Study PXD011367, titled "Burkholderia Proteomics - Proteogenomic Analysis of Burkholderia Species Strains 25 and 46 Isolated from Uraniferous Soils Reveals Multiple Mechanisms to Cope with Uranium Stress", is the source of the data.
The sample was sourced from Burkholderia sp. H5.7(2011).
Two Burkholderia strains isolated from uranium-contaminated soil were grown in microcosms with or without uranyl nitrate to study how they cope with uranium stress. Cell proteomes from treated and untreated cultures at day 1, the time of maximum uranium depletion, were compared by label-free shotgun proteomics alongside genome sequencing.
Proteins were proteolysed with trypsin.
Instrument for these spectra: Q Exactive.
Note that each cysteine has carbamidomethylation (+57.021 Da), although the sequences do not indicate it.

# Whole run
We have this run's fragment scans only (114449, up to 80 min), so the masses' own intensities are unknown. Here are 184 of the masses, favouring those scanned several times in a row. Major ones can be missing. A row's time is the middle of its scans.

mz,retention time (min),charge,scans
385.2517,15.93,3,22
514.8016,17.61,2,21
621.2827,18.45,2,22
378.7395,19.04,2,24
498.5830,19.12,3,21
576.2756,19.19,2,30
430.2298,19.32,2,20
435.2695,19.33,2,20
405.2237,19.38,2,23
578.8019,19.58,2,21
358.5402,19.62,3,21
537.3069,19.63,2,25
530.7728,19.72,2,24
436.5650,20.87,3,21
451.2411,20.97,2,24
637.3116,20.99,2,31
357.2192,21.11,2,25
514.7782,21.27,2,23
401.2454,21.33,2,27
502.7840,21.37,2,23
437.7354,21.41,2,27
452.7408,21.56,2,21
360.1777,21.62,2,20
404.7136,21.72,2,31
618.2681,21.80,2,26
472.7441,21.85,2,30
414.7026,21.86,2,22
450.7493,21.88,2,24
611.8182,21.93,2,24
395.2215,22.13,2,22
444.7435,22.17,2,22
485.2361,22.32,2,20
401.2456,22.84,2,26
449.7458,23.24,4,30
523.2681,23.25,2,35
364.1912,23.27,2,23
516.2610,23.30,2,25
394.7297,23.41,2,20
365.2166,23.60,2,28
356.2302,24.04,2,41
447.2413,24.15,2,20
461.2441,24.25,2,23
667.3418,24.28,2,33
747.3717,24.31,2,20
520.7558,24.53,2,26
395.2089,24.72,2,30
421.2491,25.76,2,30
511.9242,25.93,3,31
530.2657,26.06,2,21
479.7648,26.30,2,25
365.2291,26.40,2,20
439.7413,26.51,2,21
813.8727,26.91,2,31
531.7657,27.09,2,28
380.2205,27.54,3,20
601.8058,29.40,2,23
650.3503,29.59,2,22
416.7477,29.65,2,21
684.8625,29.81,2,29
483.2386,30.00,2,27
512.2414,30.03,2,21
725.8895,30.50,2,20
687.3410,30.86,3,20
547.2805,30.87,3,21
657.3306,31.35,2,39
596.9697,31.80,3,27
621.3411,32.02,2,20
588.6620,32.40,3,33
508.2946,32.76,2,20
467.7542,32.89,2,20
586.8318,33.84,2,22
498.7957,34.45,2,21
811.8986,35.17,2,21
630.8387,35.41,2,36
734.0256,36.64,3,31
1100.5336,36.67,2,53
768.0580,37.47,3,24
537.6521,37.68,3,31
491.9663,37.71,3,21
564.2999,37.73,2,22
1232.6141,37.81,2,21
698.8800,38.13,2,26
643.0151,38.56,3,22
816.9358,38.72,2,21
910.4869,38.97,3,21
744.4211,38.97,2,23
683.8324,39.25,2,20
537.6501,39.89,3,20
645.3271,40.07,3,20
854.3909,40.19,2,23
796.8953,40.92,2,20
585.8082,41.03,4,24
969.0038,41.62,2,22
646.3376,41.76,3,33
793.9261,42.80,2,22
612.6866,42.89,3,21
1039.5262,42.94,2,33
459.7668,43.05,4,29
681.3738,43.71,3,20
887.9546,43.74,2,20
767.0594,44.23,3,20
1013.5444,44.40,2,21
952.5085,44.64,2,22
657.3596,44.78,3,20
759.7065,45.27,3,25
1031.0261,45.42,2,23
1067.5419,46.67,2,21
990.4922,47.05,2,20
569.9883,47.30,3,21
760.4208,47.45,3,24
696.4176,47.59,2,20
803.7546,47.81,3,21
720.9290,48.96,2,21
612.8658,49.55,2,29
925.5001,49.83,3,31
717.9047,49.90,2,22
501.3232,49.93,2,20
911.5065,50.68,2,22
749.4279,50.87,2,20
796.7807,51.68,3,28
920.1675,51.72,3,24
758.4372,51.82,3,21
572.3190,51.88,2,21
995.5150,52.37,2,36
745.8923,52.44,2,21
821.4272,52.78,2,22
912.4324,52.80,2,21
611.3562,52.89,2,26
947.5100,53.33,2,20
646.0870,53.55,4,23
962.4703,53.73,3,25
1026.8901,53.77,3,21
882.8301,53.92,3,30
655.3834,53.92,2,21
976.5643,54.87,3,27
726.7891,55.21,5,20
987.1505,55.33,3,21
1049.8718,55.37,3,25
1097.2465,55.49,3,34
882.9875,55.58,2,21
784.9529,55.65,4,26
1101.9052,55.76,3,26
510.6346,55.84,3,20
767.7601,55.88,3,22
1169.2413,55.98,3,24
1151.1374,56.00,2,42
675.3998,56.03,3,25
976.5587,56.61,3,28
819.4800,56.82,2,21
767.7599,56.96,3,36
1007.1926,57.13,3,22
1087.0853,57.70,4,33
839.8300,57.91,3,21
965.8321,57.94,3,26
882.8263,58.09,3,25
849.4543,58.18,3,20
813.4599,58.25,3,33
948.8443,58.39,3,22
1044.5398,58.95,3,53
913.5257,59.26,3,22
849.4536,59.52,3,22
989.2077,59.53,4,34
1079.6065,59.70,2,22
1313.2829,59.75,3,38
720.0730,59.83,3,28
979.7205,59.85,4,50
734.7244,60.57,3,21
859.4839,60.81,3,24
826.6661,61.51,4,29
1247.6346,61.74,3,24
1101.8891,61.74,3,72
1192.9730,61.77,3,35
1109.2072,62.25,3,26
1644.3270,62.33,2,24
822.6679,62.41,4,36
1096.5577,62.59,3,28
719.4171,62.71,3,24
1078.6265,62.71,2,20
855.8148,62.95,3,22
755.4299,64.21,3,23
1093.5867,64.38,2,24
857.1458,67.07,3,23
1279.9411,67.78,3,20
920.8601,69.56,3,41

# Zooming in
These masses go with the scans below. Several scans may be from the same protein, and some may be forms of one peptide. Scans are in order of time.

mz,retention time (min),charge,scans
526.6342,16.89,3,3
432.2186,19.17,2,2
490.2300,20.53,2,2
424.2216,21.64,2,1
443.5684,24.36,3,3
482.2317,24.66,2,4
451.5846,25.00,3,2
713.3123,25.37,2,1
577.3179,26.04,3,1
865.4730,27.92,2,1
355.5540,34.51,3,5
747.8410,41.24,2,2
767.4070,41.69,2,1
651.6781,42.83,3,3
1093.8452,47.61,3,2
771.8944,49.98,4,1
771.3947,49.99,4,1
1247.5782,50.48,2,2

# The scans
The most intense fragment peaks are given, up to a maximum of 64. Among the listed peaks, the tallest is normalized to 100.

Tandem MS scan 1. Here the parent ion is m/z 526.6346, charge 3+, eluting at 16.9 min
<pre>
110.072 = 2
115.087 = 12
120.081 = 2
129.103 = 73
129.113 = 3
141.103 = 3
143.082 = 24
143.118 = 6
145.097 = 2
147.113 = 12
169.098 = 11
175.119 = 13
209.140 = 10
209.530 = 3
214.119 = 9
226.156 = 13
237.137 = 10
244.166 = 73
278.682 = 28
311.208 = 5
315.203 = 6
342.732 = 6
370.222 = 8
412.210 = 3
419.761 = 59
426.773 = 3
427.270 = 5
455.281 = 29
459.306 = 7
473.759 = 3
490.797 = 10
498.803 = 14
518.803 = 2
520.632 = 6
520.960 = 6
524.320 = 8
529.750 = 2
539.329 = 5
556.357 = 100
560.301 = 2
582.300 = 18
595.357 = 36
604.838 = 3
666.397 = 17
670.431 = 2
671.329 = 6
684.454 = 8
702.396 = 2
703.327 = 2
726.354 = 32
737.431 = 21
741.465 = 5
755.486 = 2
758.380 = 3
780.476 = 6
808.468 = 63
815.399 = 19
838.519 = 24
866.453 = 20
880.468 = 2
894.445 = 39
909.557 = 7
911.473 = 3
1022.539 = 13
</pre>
Likeliest peptide: AAARPDSGPAKPAAK[+14.0157]R
Match confidence: 0.85
Alternative assignments: something else (0.15)
From: a variant or close relative of RNA polymerase sigma factor RpoD (rpoD, A0A1R1JIV3, Burkholderia ubonensis)
Peak assignments: a2 = 115.087; imm R = 129.113; internal PA-CO = 141.103; b2 = 143.082; internal PA = 169.098; y1 = 175.119; b3 = 214.119; internal KP = 226.156; y5++ = 278.682; y6++ = 342.732; b4 = 370.222; b9++ = 412.210; y8++ = 426.773; y9++ = 455.281; y4 = 459.306; y10++ = 498.803; precursor-H2O+++ = 520.632; precursor-NH3+++ = 520.960; y5-NH3 = 539.329; y5 = 556.357; b12++ = 560.301; b6 = 582.300; y12++ = 604.838; y6 = 684.454; b15++ = 702.396; b8 = 726.354; y7 = 755.486; a10 = 866.453; b10 = 894.445; y9 = 909.557; b11 = 1022.539

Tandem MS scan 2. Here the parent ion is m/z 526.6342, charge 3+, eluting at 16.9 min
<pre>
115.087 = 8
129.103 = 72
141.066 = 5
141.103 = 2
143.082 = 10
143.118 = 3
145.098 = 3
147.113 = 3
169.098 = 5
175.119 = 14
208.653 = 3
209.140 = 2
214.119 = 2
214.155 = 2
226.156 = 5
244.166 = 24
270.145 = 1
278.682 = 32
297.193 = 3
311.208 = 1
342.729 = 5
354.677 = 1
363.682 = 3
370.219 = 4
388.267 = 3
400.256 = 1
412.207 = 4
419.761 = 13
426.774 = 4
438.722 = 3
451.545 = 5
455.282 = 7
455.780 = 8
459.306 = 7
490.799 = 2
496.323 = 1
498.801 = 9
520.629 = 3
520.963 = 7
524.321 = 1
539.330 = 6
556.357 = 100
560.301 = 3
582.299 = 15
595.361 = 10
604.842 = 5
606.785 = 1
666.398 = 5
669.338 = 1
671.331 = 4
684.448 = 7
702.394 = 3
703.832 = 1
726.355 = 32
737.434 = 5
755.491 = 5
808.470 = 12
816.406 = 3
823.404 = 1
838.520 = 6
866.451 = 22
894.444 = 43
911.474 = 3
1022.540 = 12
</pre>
The same precursor as scan 1 and at about the same time. Recurring here: that scan's y5++, y6, y6++, y7, y8++, y9++, y10++ and y12++.
Likeliest peptide: AAARPDSGPAKPAAK[+14.0157]R
Match confidence: 0.85
Alternative assignments: something else (0.15)
From: a variant or close relative of RNA polymerase sigma factor RpoD (rpoD, A0A1R1JIV3, Burkholderia ubonensis)
Peak assignments: a2 = 115.087; internal PA-CO = 141.103; b2 = 143.082; internal PA = 169.098; y1 = 175.119; b3 = 214.119; internal AK[+14.0157] = 214.155; internal KP = 226.156; y5++ = 278.682; internal PAK = 297.193; y6++ = 342.729; b8-H2O++ = 354.677; b8++ = 363.682; b4 = 370.219; y3 = 388.267; b9++ = 412.207; y8++ = 426.774; b10-H2O++ = 438.722; y9++ = 455.282; y9++ isotope = 455.780; y4 = 459.306; y10++ = 498.801; precursor-H2O+++ = 520.629; precursor-NH3+++ = 520.963; y5-NH3 = 539.330; y5 = 556.357; b12++ = 560.301; b6 = 582.299; y12++ = 604.842; b7 = 669.338; y6 = 684.448; b15++ = 702.394; b8 = 726.355; y7 = 755.491; b9 = 823.404; a10 = 866.451; b10 = 894.444; b11 = 1022.540

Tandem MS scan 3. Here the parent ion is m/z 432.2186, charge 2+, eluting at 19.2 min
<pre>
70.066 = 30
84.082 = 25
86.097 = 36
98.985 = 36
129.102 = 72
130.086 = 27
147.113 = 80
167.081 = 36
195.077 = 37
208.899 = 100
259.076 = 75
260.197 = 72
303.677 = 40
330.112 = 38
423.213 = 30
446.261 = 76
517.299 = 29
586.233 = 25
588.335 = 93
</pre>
Likeliest peptide: QM[+15.9949]AAGELK
Match confidence: 0.99
From: RNA polymerase sigma factor RpoD (rpoD, A0A1R1JIV3, Burkholderia ubonensis)
Peak assignments: imm K-NH3 = 84.082; imm L/I = 86.097; y1-H2O = 129.102; y1-NH3 = 130.086; y1 = 147.113; b2-NH3 = 259.076; y2 = 260.197; b3-NH3 = 330.112; precursor-H2O++ = 423.213; y4 = 446.261; y5 = 517.299; b6-H2O = 586.233; y6 = 588.335

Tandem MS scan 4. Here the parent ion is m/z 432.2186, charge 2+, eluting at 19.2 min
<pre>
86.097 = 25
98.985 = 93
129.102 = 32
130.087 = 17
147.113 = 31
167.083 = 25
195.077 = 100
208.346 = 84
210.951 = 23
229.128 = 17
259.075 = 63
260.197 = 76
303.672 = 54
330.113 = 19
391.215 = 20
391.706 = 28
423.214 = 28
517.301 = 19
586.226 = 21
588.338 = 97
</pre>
Same precursor as scan 3 and at about the same time. Shared peaks include that scan's y1, y2, y5 and y6.
Likeliest peptide: QM[+15.9949]AAGELK
Match confidence: 0.99
From: RNA polymerase sigma factor RpoD (rpoD, A0A1R1JIV3, Burkholderia ubonensis)
Peak assignments: imm L/I = 86.097; y1-H2O = 129.102; y1-NH3 = 130.087; y1 = 147.113; b2-NH3 = 259.075; y2 = 260.197; b3-NH3 = 330.113; precursor-H2O++ = 423.214; y5 = 517.301; b6-H2O = 586.226; y6 = 588.338

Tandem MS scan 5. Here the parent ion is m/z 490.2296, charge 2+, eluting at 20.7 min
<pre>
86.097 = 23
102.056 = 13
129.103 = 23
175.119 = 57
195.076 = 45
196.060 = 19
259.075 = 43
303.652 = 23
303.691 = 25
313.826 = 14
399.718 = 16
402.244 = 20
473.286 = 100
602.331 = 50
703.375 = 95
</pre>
Likeliest peptide: EM[+15.9949]TEANLR
Match confidence: 0.99
From: RNA polymerase sigma factor RpoD (rpoD, A0A1R1JIV3, Burkholderia ubonensis)
Peak assignments: imm L/I = 86.097; a1 = 102.056; y1 = 175.119; b2-H2O = 259.075; y3 = 402.244; y4 = 473.286; y5 = 602.331; y6 = 703.375

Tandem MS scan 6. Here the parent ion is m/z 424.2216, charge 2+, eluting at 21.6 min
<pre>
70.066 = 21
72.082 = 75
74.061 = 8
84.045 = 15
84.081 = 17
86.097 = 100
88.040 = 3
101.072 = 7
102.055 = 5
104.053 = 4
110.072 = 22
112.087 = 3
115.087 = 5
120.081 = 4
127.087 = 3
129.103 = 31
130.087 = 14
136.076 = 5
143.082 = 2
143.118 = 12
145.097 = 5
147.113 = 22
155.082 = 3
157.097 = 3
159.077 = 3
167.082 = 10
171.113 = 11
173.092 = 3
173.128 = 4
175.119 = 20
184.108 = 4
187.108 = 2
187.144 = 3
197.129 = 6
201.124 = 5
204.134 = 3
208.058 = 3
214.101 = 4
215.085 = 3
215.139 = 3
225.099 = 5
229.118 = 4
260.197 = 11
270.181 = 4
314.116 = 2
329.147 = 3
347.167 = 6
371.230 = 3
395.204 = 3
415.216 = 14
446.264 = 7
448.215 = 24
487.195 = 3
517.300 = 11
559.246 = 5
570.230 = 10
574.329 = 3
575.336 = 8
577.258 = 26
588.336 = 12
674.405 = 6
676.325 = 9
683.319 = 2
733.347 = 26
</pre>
Relative to scan 3, this peptide measures about 15.99 Da lighter. The peaks in common include that scan's y1, y2, y4, y5 and y6.
Likeliest peptide: QMAAGELK
Match confidence: 0.99
From: RNA polymerase sigma factor RpoD (rpoD, A0A1R1JIV3, Burkholderia ubonensis)
Peak assignments: imm E-H2O = 84.045; imm K-NH3 = 84.081; imm L/I = 86.097; a1 = 101.072; imm E = 102.055; imm M = 104.053; y1-H2O = 129.103; y1-NH3 = 130.087; y1 = 147.113; y2 = 260.197; b3-NH3 = 314.116; internal AAGE = 329.147; y3-H2O = 371.230; precursor-H2O++ = 415.216; y4 = 446.264; y5 = 517.300; b6-H2O = 570.230; y6 = 588.336; b7-H2O = 683.319

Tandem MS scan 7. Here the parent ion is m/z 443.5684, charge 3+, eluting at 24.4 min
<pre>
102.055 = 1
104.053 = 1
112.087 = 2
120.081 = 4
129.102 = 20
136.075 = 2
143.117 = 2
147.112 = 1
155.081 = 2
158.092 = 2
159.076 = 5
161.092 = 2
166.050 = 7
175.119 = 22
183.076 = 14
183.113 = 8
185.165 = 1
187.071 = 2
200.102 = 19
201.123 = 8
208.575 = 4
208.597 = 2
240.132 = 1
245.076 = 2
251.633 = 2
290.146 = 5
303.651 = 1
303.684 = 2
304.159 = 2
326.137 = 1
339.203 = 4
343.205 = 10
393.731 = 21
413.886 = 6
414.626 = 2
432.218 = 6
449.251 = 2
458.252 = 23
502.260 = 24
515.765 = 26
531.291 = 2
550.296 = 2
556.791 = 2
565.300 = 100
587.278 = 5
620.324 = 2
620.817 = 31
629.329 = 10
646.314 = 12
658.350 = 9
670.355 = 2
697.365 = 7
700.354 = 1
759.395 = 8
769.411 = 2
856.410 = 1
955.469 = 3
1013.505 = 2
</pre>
Likeliest peptide: AQVDEVRQVER
Match confidence: 0.99
From: RNA polymerase sigma factor RpoD (rpoD, A0A1R1JIV3, Burkholderia ubonensis)
Peak assignments: imm E = 102.055; imm R-NH3 = 112.087; y1-NH3 = 158.092; y1 = 175.119; b2-NH3 = 183.076; b2 = 200.102; internal DE = 245.076; y2 = 304.159; y6++ = 393.731; y7-H2O++ = 449.251; y7++ = 458.252; y8++ = 515.765; y4 = 531.291; y9-NH3++ = 556.791; y9++ = 565.300; y10-H2O++ = 620.324; y10-NH3++ = 620.817; y10++ = 629.329; y5-NH3 = 670.355; y8-NH3 = 1013.505

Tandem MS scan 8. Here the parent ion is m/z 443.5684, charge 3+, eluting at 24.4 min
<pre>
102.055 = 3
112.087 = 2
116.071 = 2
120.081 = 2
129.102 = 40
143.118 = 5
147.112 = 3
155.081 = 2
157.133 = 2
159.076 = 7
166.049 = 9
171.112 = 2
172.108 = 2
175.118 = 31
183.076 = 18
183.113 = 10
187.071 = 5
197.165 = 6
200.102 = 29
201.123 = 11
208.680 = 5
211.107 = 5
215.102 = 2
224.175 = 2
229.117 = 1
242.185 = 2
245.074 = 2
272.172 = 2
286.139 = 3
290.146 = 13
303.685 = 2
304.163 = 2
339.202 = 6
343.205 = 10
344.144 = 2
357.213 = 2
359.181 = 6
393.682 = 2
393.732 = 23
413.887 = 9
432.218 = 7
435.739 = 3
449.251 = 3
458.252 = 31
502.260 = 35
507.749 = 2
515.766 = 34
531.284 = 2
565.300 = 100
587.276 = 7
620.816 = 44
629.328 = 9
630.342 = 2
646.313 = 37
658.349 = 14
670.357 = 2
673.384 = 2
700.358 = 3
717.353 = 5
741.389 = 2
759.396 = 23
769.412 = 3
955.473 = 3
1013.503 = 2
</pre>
The same precursor as scan 7 and at about the same time. Recurring here: that scan's y1, y2, y4, y6++, y7++, y8++, y9++ and y10++.
Likeliest peptide: AQVDEVRQVER
Match confidence: 0.99
From: RNA polymerase sigma factor RpoD (rpoD, A0A1R1JIV3, Burkholderia ubonensis)
Peak assignments: imm E = 102.055; imm R-NH3 = 112.087; a2 = 172.108; y1 = 175.118; b2-NH3 = 183.076; b2 = 200.102; internal EV-CO = 201.123; internal EV-H2O = 211.107; internal VD = 215.102; internal EV = 229.117; internal DE = 245.074; y2 = 304.163; internal VDE = 344.144; y6++ = 393.732; y7-H2O++ = 449.251; y7++ = 458.252; y8++ = 515.766; y4 = 531.284; y9++ = 565.300; y10-NH3++ = 620.816; y10++ = 629.328; y5-NH3 = 670.357; y8-NH3 = 1013.503

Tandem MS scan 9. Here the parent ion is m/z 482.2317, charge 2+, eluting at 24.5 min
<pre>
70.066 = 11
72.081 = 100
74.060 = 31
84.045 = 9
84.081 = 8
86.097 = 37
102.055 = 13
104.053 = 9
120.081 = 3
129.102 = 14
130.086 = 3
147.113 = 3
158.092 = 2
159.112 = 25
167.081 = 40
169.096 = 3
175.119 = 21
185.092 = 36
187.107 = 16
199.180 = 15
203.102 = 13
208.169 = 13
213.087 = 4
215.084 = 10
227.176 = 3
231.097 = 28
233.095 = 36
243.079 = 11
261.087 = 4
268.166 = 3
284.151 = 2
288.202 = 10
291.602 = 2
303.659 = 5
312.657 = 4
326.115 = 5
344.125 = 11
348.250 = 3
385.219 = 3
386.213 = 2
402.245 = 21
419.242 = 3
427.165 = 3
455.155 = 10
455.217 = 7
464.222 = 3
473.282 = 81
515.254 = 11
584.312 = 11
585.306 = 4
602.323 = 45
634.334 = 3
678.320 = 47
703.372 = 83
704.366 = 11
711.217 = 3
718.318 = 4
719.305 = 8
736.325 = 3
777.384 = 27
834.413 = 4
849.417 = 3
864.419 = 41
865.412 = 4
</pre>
Relative to scan 5, this peptide measures about 16.00 Da lighter. Shared peaks include that scan's y1, y3, y4, y5 and y6.
Likeliest peptide: EMTEANLR
Match confidence: 0.99
From: RNA polymerase sigma factor RpoD (rpoD, A0A1R1JIV3, Burkholderia ubonensis)
Peak assignments: imm T = 74.060; imm E-H2O = 84.045; imm L/I = 86.097; a1 = 102.055; imm M = 104.053; y1-NH3 = 158.092; y1 = 175.119; a2 = 233.095; b2-H2O = 243.079; b2 = 261.087; y2 = 288.202; b3-H2O = 344.125; y3-NH3 = 385.219; y3 = 402.245; y4 = 473.282; y5-H2O = 584.312; y5 = 602.323; y6 = 703.372; y7 = 834.413
Likely also present: VSVYRQPD, 2+, precursor 482.25. Ions: b2 = 187.107; y2 = 231.097; y4 = 515.254; y5 = 678.320; y6 = 777.384; y7 = 864.419

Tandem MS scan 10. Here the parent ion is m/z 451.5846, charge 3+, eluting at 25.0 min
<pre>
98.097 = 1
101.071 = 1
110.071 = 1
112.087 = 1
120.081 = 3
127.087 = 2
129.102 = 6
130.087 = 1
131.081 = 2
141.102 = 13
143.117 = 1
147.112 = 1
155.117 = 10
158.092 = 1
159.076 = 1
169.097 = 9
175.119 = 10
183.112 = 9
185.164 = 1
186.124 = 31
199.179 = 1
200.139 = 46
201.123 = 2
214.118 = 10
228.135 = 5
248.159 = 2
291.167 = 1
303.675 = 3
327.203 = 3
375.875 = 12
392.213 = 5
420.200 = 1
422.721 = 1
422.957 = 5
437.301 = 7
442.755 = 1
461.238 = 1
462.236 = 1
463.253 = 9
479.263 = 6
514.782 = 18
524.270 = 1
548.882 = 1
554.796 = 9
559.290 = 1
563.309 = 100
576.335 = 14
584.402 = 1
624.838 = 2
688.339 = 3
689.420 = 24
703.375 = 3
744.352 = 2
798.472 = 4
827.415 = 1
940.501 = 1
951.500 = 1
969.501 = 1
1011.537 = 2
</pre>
Likeliest peptide: NIPAIREQQQR
Match confidence: 0.99
From: RNA polymerase sigma factor RpoD (rpoD, A0A1R1JIV3, Burkholderia ubonensis)
Peak assignments: imm Q = 101.071; imm R-NH3 = 112.087; internal PA-CO = 141.102; y1-NH3 = 158.092; internal PA = 169.097; y1 = 175.119; a2 = 200.139; b2 = 228.135; y9+++ = 375.875; y6++ = 422.721; y7++ = 479.263; y8++ = 514.782; y9-NH3++ = 554.796; y4 = 559.290; y9++ = 563.309; y5 = 688.339; y6-NH3 = 827.415; y7-NH3 = 940.501; y8-NH3 = 1011.537

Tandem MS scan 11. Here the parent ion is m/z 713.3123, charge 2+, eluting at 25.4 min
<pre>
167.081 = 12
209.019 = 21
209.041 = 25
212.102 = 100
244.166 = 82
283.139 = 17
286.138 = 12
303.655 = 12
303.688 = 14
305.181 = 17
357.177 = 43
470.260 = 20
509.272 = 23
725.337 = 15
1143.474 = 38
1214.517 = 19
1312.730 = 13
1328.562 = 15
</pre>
Likeliest peptide: PNASDTDTDGFSAK
Match confidence: 0.90
From: RNA polymerase sigma factor RpoD (rpoD, A0A1R1JIV3, Burkholderia ubonensis)
Peak assignments: b2 = 212.102; b3 = 283.139; y3 = 305.181; y5 = 509.272; y7 = 725.337; y11 = 1143.474; y12 = 1214.517; y13 = 1328.562

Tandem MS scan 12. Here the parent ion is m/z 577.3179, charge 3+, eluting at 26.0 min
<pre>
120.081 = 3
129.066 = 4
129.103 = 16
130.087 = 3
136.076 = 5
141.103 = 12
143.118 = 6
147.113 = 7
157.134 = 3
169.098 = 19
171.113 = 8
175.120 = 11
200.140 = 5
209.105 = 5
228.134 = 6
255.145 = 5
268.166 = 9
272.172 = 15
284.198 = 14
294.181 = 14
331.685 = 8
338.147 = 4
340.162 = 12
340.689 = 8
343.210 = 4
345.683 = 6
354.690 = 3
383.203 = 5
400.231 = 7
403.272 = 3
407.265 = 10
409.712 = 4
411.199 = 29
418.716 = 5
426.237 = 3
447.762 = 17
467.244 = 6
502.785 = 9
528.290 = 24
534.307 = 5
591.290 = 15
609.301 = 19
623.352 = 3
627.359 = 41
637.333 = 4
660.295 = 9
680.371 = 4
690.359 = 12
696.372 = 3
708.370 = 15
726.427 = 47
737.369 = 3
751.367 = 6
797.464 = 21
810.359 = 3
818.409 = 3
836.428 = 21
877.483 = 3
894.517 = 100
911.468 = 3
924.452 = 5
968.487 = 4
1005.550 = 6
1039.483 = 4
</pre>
Likeliest peptide: TTHAPTVQPAVVQQPR
Match confidence: 0.99
From: a variant or close relative of RNA polymerase sigma factor RpoD (rpoD, A0A1R1JIV3, Burkholderia ubonensis)
Peak assignments: internal AP-CO = 141.103; internal AV-CO = 143.118; internal AP = 169.098; internal AV = 171.113; y1 = 175.120; internal VQ-CO = 200.140; internal HA = 209.105; internal VQ = 228.134; y2-NH3 = 255.145; internal PAV = 268.166; y2 = 272.172; b3 = 340.162; b7-H2O++ = 345.683; b7++ = 354.690; y3-NH3 = 383.203; y3 = 400.231; b8-H2O++ = 409.712; b4 = 411.199; b8++ = 418.716; internal PTVQ = 426.237; y8++ = 447.762; b9++ = 467.244; y4 = 528.290; b6-H2O = 591.290; b6 = 609.301; internal PAVVQQ = 623.352; y5 = 627.359; a7 = 680.371; b7-H2O = 690.359; b7 = 708.370; y6 = 726.427; y7 = 797.464; b8-H2O = 818.409; b8 = 836.428; y8-NH3 = 877.483; y8 = 894.517; y9-NH3 = 1005.550

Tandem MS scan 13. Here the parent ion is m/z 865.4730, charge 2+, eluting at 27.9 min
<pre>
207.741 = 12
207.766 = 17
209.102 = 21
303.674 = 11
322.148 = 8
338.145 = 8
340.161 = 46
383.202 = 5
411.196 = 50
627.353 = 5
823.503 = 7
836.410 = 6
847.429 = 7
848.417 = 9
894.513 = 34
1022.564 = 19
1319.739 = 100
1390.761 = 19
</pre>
The same neutral mass as scan 12, at another charge, but 2 min later. Recurring here: that scan's b3, b4, b8, y5 and y8.
Likeliest peptide: TTHAPTVQPAVVQQPR
Match confidence: 0.90
From: a variant or close relative of RNA polymerase sigma factor RpoD (rpoD, A0A1R1JIV3, Burkholderia ubonensis)
Peak assignments: internal HA = 209.102; b3-H2O = 322.148; b3 = 340.161; y3-NH3 = 383.202; b4 = 411.196; y5 = 627.353; b8 = 836.410; y8 = 894.513; y9 = 1022.564; y12 = 1319.739; y13 = 1390.761

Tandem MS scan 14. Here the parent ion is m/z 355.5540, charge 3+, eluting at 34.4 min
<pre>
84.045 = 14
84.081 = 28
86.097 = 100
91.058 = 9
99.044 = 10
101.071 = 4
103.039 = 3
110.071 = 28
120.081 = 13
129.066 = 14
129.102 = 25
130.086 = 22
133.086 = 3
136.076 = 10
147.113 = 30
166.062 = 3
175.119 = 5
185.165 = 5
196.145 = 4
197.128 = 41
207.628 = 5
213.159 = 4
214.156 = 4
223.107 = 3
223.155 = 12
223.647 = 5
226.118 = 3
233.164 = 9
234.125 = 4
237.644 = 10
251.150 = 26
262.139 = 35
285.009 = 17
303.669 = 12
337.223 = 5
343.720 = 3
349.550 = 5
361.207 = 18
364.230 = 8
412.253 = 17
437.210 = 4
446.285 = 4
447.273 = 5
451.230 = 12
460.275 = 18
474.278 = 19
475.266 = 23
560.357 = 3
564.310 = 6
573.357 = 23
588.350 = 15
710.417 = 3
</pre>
Likeliest peptide: QILHIVVDK
Match confidence: 0.99
From: RNA polymerase sigma factor RpoD (rpoD, A0A1R1JIV3, Burkholderia ubonensis)
Peak assignments: imm Q-NH3 = 84.045; imm K-NH3 = 84.081; imm L/I = 86.097; a1 = 101.071; imm H = 110.071; y1-H2O = 129.102; y1-NH3 = 130.086; y1 = 147.113; internal IV-CO = 185.165; internal IV = 213.159; a2 = 214.156; internal LH-CO = 223.155; b4-H2O++ = 237.644; internal LH = 251.150; y2 = 262.139; b3-H2O = 337.223; b6-H2O++ = 343.720; precursor-H2O+++ = 349.550; y3 = 361.207; y7++ = 412.253; y4 = 460.275; b4-H2O = 474.278; b4-NH3 = 475.266; y5 = 573.357; b5-NH3 = 588.350; y6 = 710.417

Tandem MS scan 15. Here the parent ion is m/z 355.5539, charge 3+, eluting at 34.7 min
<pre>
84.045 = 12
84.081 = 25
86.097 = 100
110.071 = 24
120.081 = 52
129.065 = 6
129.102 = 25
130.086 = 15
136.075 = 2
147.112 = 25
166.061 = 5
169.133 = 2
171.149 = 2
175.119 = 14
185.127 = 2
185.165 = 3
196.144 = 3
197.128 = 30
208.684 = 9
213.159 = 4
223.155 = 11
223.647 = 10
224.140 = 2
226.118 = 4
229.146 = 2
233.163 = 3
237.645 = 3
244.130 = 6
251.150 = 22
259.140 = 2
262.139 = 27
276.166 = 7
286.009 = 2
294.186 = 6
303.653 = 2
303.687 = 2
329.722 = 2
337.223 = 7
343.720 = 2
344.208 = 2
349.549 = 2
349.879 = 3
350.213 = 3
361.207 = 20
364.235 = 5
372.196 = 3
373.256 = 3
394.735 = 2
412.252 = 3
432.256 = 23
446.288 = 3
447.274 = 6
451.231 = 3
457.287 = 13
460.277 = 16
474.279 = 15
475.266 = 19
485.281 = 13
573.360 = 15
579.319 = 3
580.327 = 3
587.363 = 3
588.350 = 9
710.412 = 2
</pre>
The same precursor as scan 14 and at about the same time. The peaks in common include scan 14's y1, y2, y3, y4, y5, y6 and y7++.
Likeliest peptide: QILHIVVDK
Match confidence: 0.99
From: RNA polymerase sigma factor RpoD (rpoD, A0A1R1JIV3, Burkholderia ubonensis)
Peak assignments: imm Q-NH3 = 84.045; imm K-NH3 = 84.081; imm L/I = 86.097; imm H = 110.071; y1-H2O = 129.102; y1-NH3 = 130.086; y1 = 147.112; internal IV-CO = 185.165; internal IV = 213.159; internal LH-CO = 223.155; b2-H2O = 224.140; b4-H2O++ = 237.645; y2-H2O = 244.130; internal LH = 251.150; y2 = 262.139; b5-H2O++ = 294.186; b3-H2O = 337.223; b6-H2O++ = 343.720; b6-NH3++ = 344.208; precursor-H2O+++ = 349.549; precursor-NH3+++ = 349.879; precursor-NH3+++ isotope = 350.213; y3 = 361.207; internal ILH = 364.235; y7++ = 412.252; y4 = 460.277; b4-H2O = 474.279; b4-NH3 = 475.266; y5 = 573.360; b5-H2O = 587.363; b5-NH3 = 588.350; y6 = 710.412
Likely also present: ARGSLFGVTR, 3+, precursor 355.21. Ions: y1 = 175.119; y2 = 276.166; b4 = 372.196; y4 = 432.256; b5 = 485.281; y5 = 579.319

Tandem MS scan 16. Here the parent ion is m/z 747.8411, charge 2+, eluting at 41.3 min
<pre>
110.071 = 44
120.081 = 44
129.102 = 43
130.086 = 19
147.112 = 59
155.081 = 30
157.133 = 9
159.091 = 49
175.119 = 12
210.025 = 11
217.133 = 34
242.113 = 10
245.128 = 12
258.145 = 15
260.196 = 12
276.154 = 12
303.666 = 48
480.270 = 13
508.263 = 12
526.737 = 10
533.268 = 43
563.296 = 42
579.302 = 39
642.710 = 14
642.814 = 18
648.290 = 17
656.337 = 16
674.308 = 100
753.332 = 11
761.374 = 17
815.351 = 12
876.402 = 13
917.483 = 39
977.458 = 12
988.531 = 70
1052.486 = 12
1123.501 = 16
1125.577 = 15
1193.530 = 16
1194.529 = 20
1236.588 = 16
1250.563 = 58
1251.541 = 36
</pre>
Likeliest peptide: FPGSETDLDWAEK
Match confidence: 0.99
From: RNA polymerase sigma factor RpoD (rpoD, A0A1R1JIV3, Burkholderia ubonensis)
Peak assignments: imm F = 120.081; y1-H2O = 129.102; y1-NH3 = 130.086; y1 = 147.112; internal PG = 155.081; imm W = 159.091; a2 = 217.133; internal PGS = 242.113; b2 = 245.128; y2-H2O = 258.145; y2 = 276.154; y4 = 533.268; y5 = 648.290; y12++ = 674.308; y6 = 761.374; y7 = 876.402; y8 = 977.458; y10 = 1193.530; y10 isotope = 1194.529; y11 = 1250.563
Likely also present: ALWHAGATDEALLK, 2+, precursor 748.40. Ions: y2 = 260.196; b4 = 508.263; b5 = 579.302; y10 = 988.531; b12 = 1236.588

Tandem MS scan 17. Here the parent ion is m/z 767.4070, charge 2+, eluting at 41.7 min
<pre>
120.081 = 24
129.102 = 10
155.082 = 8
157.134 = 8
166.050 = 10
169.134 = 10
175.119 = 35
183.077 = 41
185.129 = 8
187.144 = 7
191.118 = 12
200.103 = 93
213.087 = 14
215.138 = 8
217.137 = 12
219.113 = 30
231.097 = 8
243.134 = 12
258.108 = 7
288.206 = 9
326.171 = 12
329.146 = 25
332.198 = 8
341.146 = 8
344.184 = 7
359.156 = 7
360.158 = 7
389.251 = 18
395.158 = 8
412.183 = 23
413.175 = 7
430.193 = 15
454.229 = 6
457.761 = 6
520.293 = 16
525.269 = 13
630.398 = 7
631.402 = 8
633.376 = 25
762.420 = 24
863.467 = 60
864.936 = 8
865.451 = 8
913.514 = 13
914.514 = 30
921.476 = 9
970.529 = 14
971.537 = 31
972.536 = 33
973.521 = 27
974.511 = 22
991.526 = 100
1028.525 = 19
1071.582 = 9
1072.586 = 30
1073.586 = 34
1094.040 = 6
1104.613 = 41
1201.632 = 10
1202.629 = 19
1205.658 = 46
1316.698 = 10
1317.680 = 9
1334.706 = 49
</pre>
Likeliest peptide: AQETIQTELMTIR
Match confidence: 0.99
From: RNA polymerase sigma factor RpoD (rpoD, A0A1R1JIV3, Burkholderia ubonensis)
Peak assignments: y1 = 175.119; b2-NH3 = 183.077; internal TI-CO = 187.144; b2 = 200.103; internal ET-H2O = 213.087; internal TI = 215.138; internal ET = 231.097; internal EL = 243.134; internal QE = 258.108; y2 = 288.206; internal ETI-H2O = 326.171; b3 = 329.146; internal QET-H2O = 341.146; internal ETI = 344.184; internal QET = 359.156; y3 = 389.251; b4-H2O = 412.183; b4 = 430.193; y4 = 520.293; b5-H2O = 525.269; y5 = 633.376; y6 = 762.420; y7 = 863.467; y8-H2O = 973.521; y8 = 991.526; y9 = 1104.613; y10 = 1205.658; y11-H2O = 1316.698; y11-NH3 = 1317.680; y11 = 1334.706
Likely also present: FALETGPGEITQIR, 2+, precursor 766.41. Ions: b2 = 219.113; b3 = 332.198; y5 = 630.398; y8 = 913.514; y9 = 970.529; y10 = 1071.582

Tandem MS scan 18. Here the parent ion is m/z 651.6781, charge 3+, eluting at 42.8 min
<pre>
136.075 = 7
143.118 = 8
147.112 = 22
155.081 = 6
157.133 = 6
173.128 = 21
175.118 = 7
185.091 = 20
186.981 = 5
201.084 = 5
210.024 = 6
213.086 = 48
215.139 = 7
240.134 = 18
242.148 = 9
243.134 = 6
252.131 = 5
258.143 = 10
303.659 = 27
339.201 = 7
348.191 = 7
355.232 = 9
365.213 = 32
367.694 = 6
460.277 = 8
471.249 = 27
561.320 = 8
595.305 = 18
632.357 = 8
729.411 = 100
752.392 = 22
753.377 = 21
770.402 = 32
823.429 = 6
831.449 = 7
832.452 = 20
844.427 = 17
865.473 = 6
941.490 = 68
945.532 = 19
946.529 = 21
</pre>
Likeliest peptide: QILQETGLEPDPATLAEK
Match confidence: 0.99
From: RNA polymerase sigma factor RpoD (rpoD, A0A1R1JIV3, Burkholderia ubonensis)
Peak assignments: y1 = 147.112; internal PD-CO = 185.091; internal PD = 213.086; internal TL = 215.139; b2 = 242.148; internal LE = 243.134; y2-H2O = 258.143; b3 = 355.232; y7++ = 365.213; y4 = 460.277; y9++ = 471.249; y5 = 561.320; b5-NH3 = 595.305; y6 = 632.357; y7 = 729.411; b7-H2O = 752.392; b7-NH3 = 753.377; b7 = 770.402; y8 = 844.427; b8-H2O = 865.473; y9 = 941.490

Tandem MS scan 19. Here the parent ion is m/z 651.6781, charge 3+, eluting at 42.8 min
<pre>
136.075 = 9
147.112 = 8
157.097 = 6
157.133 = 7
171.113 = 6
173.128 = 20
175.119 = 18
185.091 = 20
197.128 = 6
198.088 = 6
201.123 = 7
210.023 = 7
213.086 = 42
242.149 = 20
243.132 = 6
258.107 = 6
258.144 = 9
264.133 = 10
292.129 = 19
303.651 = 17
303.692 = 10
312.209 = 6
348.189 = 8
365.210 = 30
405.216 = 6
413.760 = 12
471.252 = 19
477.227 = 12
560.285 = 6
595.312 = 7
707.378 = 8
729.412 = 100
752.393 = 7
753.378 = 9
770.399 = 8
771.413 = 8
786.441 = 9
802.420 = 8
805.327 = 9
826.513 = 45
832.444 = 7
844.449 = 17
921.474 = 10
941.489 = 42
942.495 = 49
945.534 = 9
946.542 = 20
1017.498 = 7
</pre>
The same precursor as scan 18 and at about the same time. Shared peaks include that scan's b2, b7, y1, y7, y7++, y9 and y9++.
Likeliest peptide: QILQETGLEPDPATLAEK
Match confidence: 0.90
From: RNA polymerase sigma factor RpoD (rpoD, A0A1R1JIV3, Burkholderia ubonensis)
Peak assignments: y1 = 147.112; b2 = 242.149; y2-H2O = 258.144; y7++ = 365.210; y9++ = 471.252; b5-NH3 = 595.312; y7 = 729.412; b7-H2O = 752.393; b7-NH3 = 753.378; b7 = 770.399; y8 = 844.449; y9 = 941.489; y9 isotope = 942.495

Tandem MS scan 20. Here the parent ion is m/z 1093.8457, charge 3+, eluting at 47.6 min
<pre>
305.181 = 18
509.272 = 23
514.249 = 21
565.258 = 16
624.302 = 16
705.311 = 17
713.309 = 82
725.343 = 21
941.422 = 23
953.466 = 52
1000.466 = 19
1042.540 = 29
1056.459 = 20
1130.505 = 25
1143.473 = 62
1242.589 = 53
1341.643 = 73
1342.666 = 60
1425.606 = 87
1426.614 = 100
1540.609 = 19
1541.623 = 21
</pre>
Relative to scan 11, the neutral mass is about 1853.91 Da heavier. Shared peaks include that scan's y3, y5, y7 and y11.
Likeliest peptide: VANEESRVDELVDGLLDPNASDTDTDGFSAK
Match confidence: 0.90
From: RNA polymerase sigma factor RpoD (rpoD, A0A1R1JIV3, Burkholderia ubonensis)
Peak assignments: y3 = 305.181; y5 = 509.272; b10++ = 565.258; y6 = 624.302; y14++ = 713.309; y7 = 725.343; y9 = 941.422; b9 = 1000.466; y10 = 1056.459; y11 = 1143.473; b11 = 1242.589; b12 = 1341.643; y14 = 1425.606; y14 isotope = 1426.614; y15 = 1540.609; y15 isotope = 1541.623

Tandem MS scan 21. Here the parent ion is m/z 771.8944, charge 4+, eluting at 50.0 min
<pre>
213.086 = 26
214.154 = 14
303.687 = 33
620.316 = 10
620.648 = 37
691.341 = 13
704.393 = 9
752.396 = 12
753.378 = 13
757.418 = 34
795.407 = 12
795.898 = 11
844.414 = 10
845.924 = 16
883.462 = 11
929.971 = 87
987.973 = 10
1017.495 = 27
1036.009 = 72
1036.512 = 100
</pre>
Likeliest peptide: QILQETGLEPDPATLAEKMEMPEDKIR as its M+2 isotope
Match confidence: 0.55
Alternative assignments: something else (0.45)
From: RNA polymerase sigma factor RpoD (rpoD, A0A1R1JIV3, Burkholderia ubonensis), if the peptide is right
Peak assignments: internal PD = 213.086; a2 = 214.154; y16+++ = 620.316; y16+++ isotope = 620.648; b7-H2O = 752.396; b7-NH3 = 753.378; y6 = 757.418; y13++ = 795.407; y14++ = 845.924; y16++ = 929.971; y8 = 1017.495; y18++ = 1036.009; y18++ isotope = 1036.512

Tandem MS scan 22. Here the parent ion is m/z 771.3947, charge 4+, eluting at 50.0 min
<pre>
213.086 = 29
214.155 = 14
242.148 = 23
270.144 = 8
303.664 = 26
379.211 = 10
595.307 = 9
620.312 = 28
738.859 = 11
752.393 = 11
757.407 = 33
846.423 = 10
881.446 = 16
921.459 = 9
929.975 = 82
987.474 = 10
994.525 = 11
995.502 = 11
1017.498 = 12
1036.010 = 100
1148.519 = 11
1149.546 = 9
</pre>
Against scan 18, this peptide measures about 1129.54 Da heavier. Shared peaks include scan 18's b2. Shifted by that mass, divided by the ion's charge: that scan's y7++ to 929.975 (y16++ here), y9++ to 1036.010 (y18++ here).
Likeliest peptide: QILQETGLEPDPATLAEKMEMPEDKIR
Match confidence: 0.90
From: RNA polymerase sigma factor RpoD (rpoD, A0A1R1JIV3, Burkholderia ubonensis)
Peak assignments: internal PD = 213.086; a2 = 214.155; b2 = 242.148; internal PAT = 270.144; y6++ = 379.211; b5-NH3 = 595.307; y16+++ = 620.312; y12++ = 738.859; b7-H2O = 752.393; y6 = 757.407; y15++ = 881.446; y16-NH3++ = 921.459; y16++ = 929.975; y17++ = 987.474; b9-H2O = 994.525; b9-NH3 = 995.502; y8 = 1017.498; y18++ = 1036.010; y9 = 1148.519

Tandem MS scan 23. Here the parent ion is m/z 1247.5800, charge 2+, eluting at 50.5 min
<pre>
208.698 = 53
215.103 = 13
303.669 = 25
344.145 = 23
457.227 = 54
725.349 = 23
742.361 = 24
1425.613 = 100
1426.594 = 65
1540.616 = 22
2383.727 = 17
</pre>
Relative to scan 20, the neutral mass is about 785.37 Da lighter. The peaks in common include scan 20's y7, y14 and y15. Shifted by that mass: scan 20's b9 to 215.103 (b2 here), b11 to 457.227 (b4 here).
Likeliest peptide: VDELVDGLLDPNASDTDTDGFSAK
Match confidence: 0.90
From: RNA polymerase sigma factor RpoD (rpoD, A0A1R1JIV3, Burkholderia ubonensis)
Peak assignments: b2 = 215.103; b3 = 344.145; b4 = 457.227; y7 = 725.349; y14 = 1425.613; y15 = 1540.616

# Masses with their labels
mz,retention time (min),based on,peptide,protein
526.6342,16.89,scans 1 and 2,AAARPDSGPAKPAAK[+14.0157]R,a variant or close relative of rpoD
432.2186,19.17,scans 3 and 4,QM[+15.9949]AAGELK,rpoD
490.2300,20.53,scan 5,EM[+15.9949]TEANLR,rpoD
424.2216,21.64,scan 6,QMAAGELK,rpoD
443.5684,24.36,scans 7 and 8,AQVDEVRQVER,rpoD
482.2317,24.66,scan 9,EMTEANLR,rpoD
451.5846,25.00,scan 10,NIPAIREQQQR,rpoD
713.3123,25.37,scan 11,PNASDTDTDGFSAK,rpoD
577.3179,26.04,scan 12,TTHAPTVQPAVVQQPR,a variant or close relative of rpoD
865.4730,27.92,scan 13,TTHAPTVQPAVVQQPR,a variant or close relative of rpoD
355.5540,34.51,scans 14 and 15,QILHIVVDK,rpoD
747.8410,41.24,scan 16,FPGSETDLDWAEK,rpoD
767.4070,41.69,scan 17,AQETIQTELMTIR,rpoD
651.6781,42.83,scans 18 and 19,QILQETGLEPDPATLAEK,rpoD
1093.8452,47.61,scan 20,VANEESRVDELVDGLLDPNASDTDTDGFSAK,rpoD
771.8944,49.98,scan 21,QILQETGLEPDPATLAEKMEMPEDKIR as its M+2 isotope (uncertain),"rpoD, if the peptide is right"
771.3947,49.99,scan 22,QILQETGLEPDPATLAEKMEMPEDKIR,rpoD
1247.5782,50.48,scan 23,VDELVDGLLDPNASDTDTDGFSAK,rpoD

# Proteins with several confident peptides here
- Scans 1, 2, 3, 4, 5, 6, 7, 8, 9, 10, 11, 12, 13, 14, 15, 16, 17, 18, 19, 20, 22 and 23: 14 peptides of RNA polymerase sigma factor RpoD (rpoD, A0A1R1JIV3, Burkholderia ubonensis) or of its close relatives. Scan 21 may belong here too.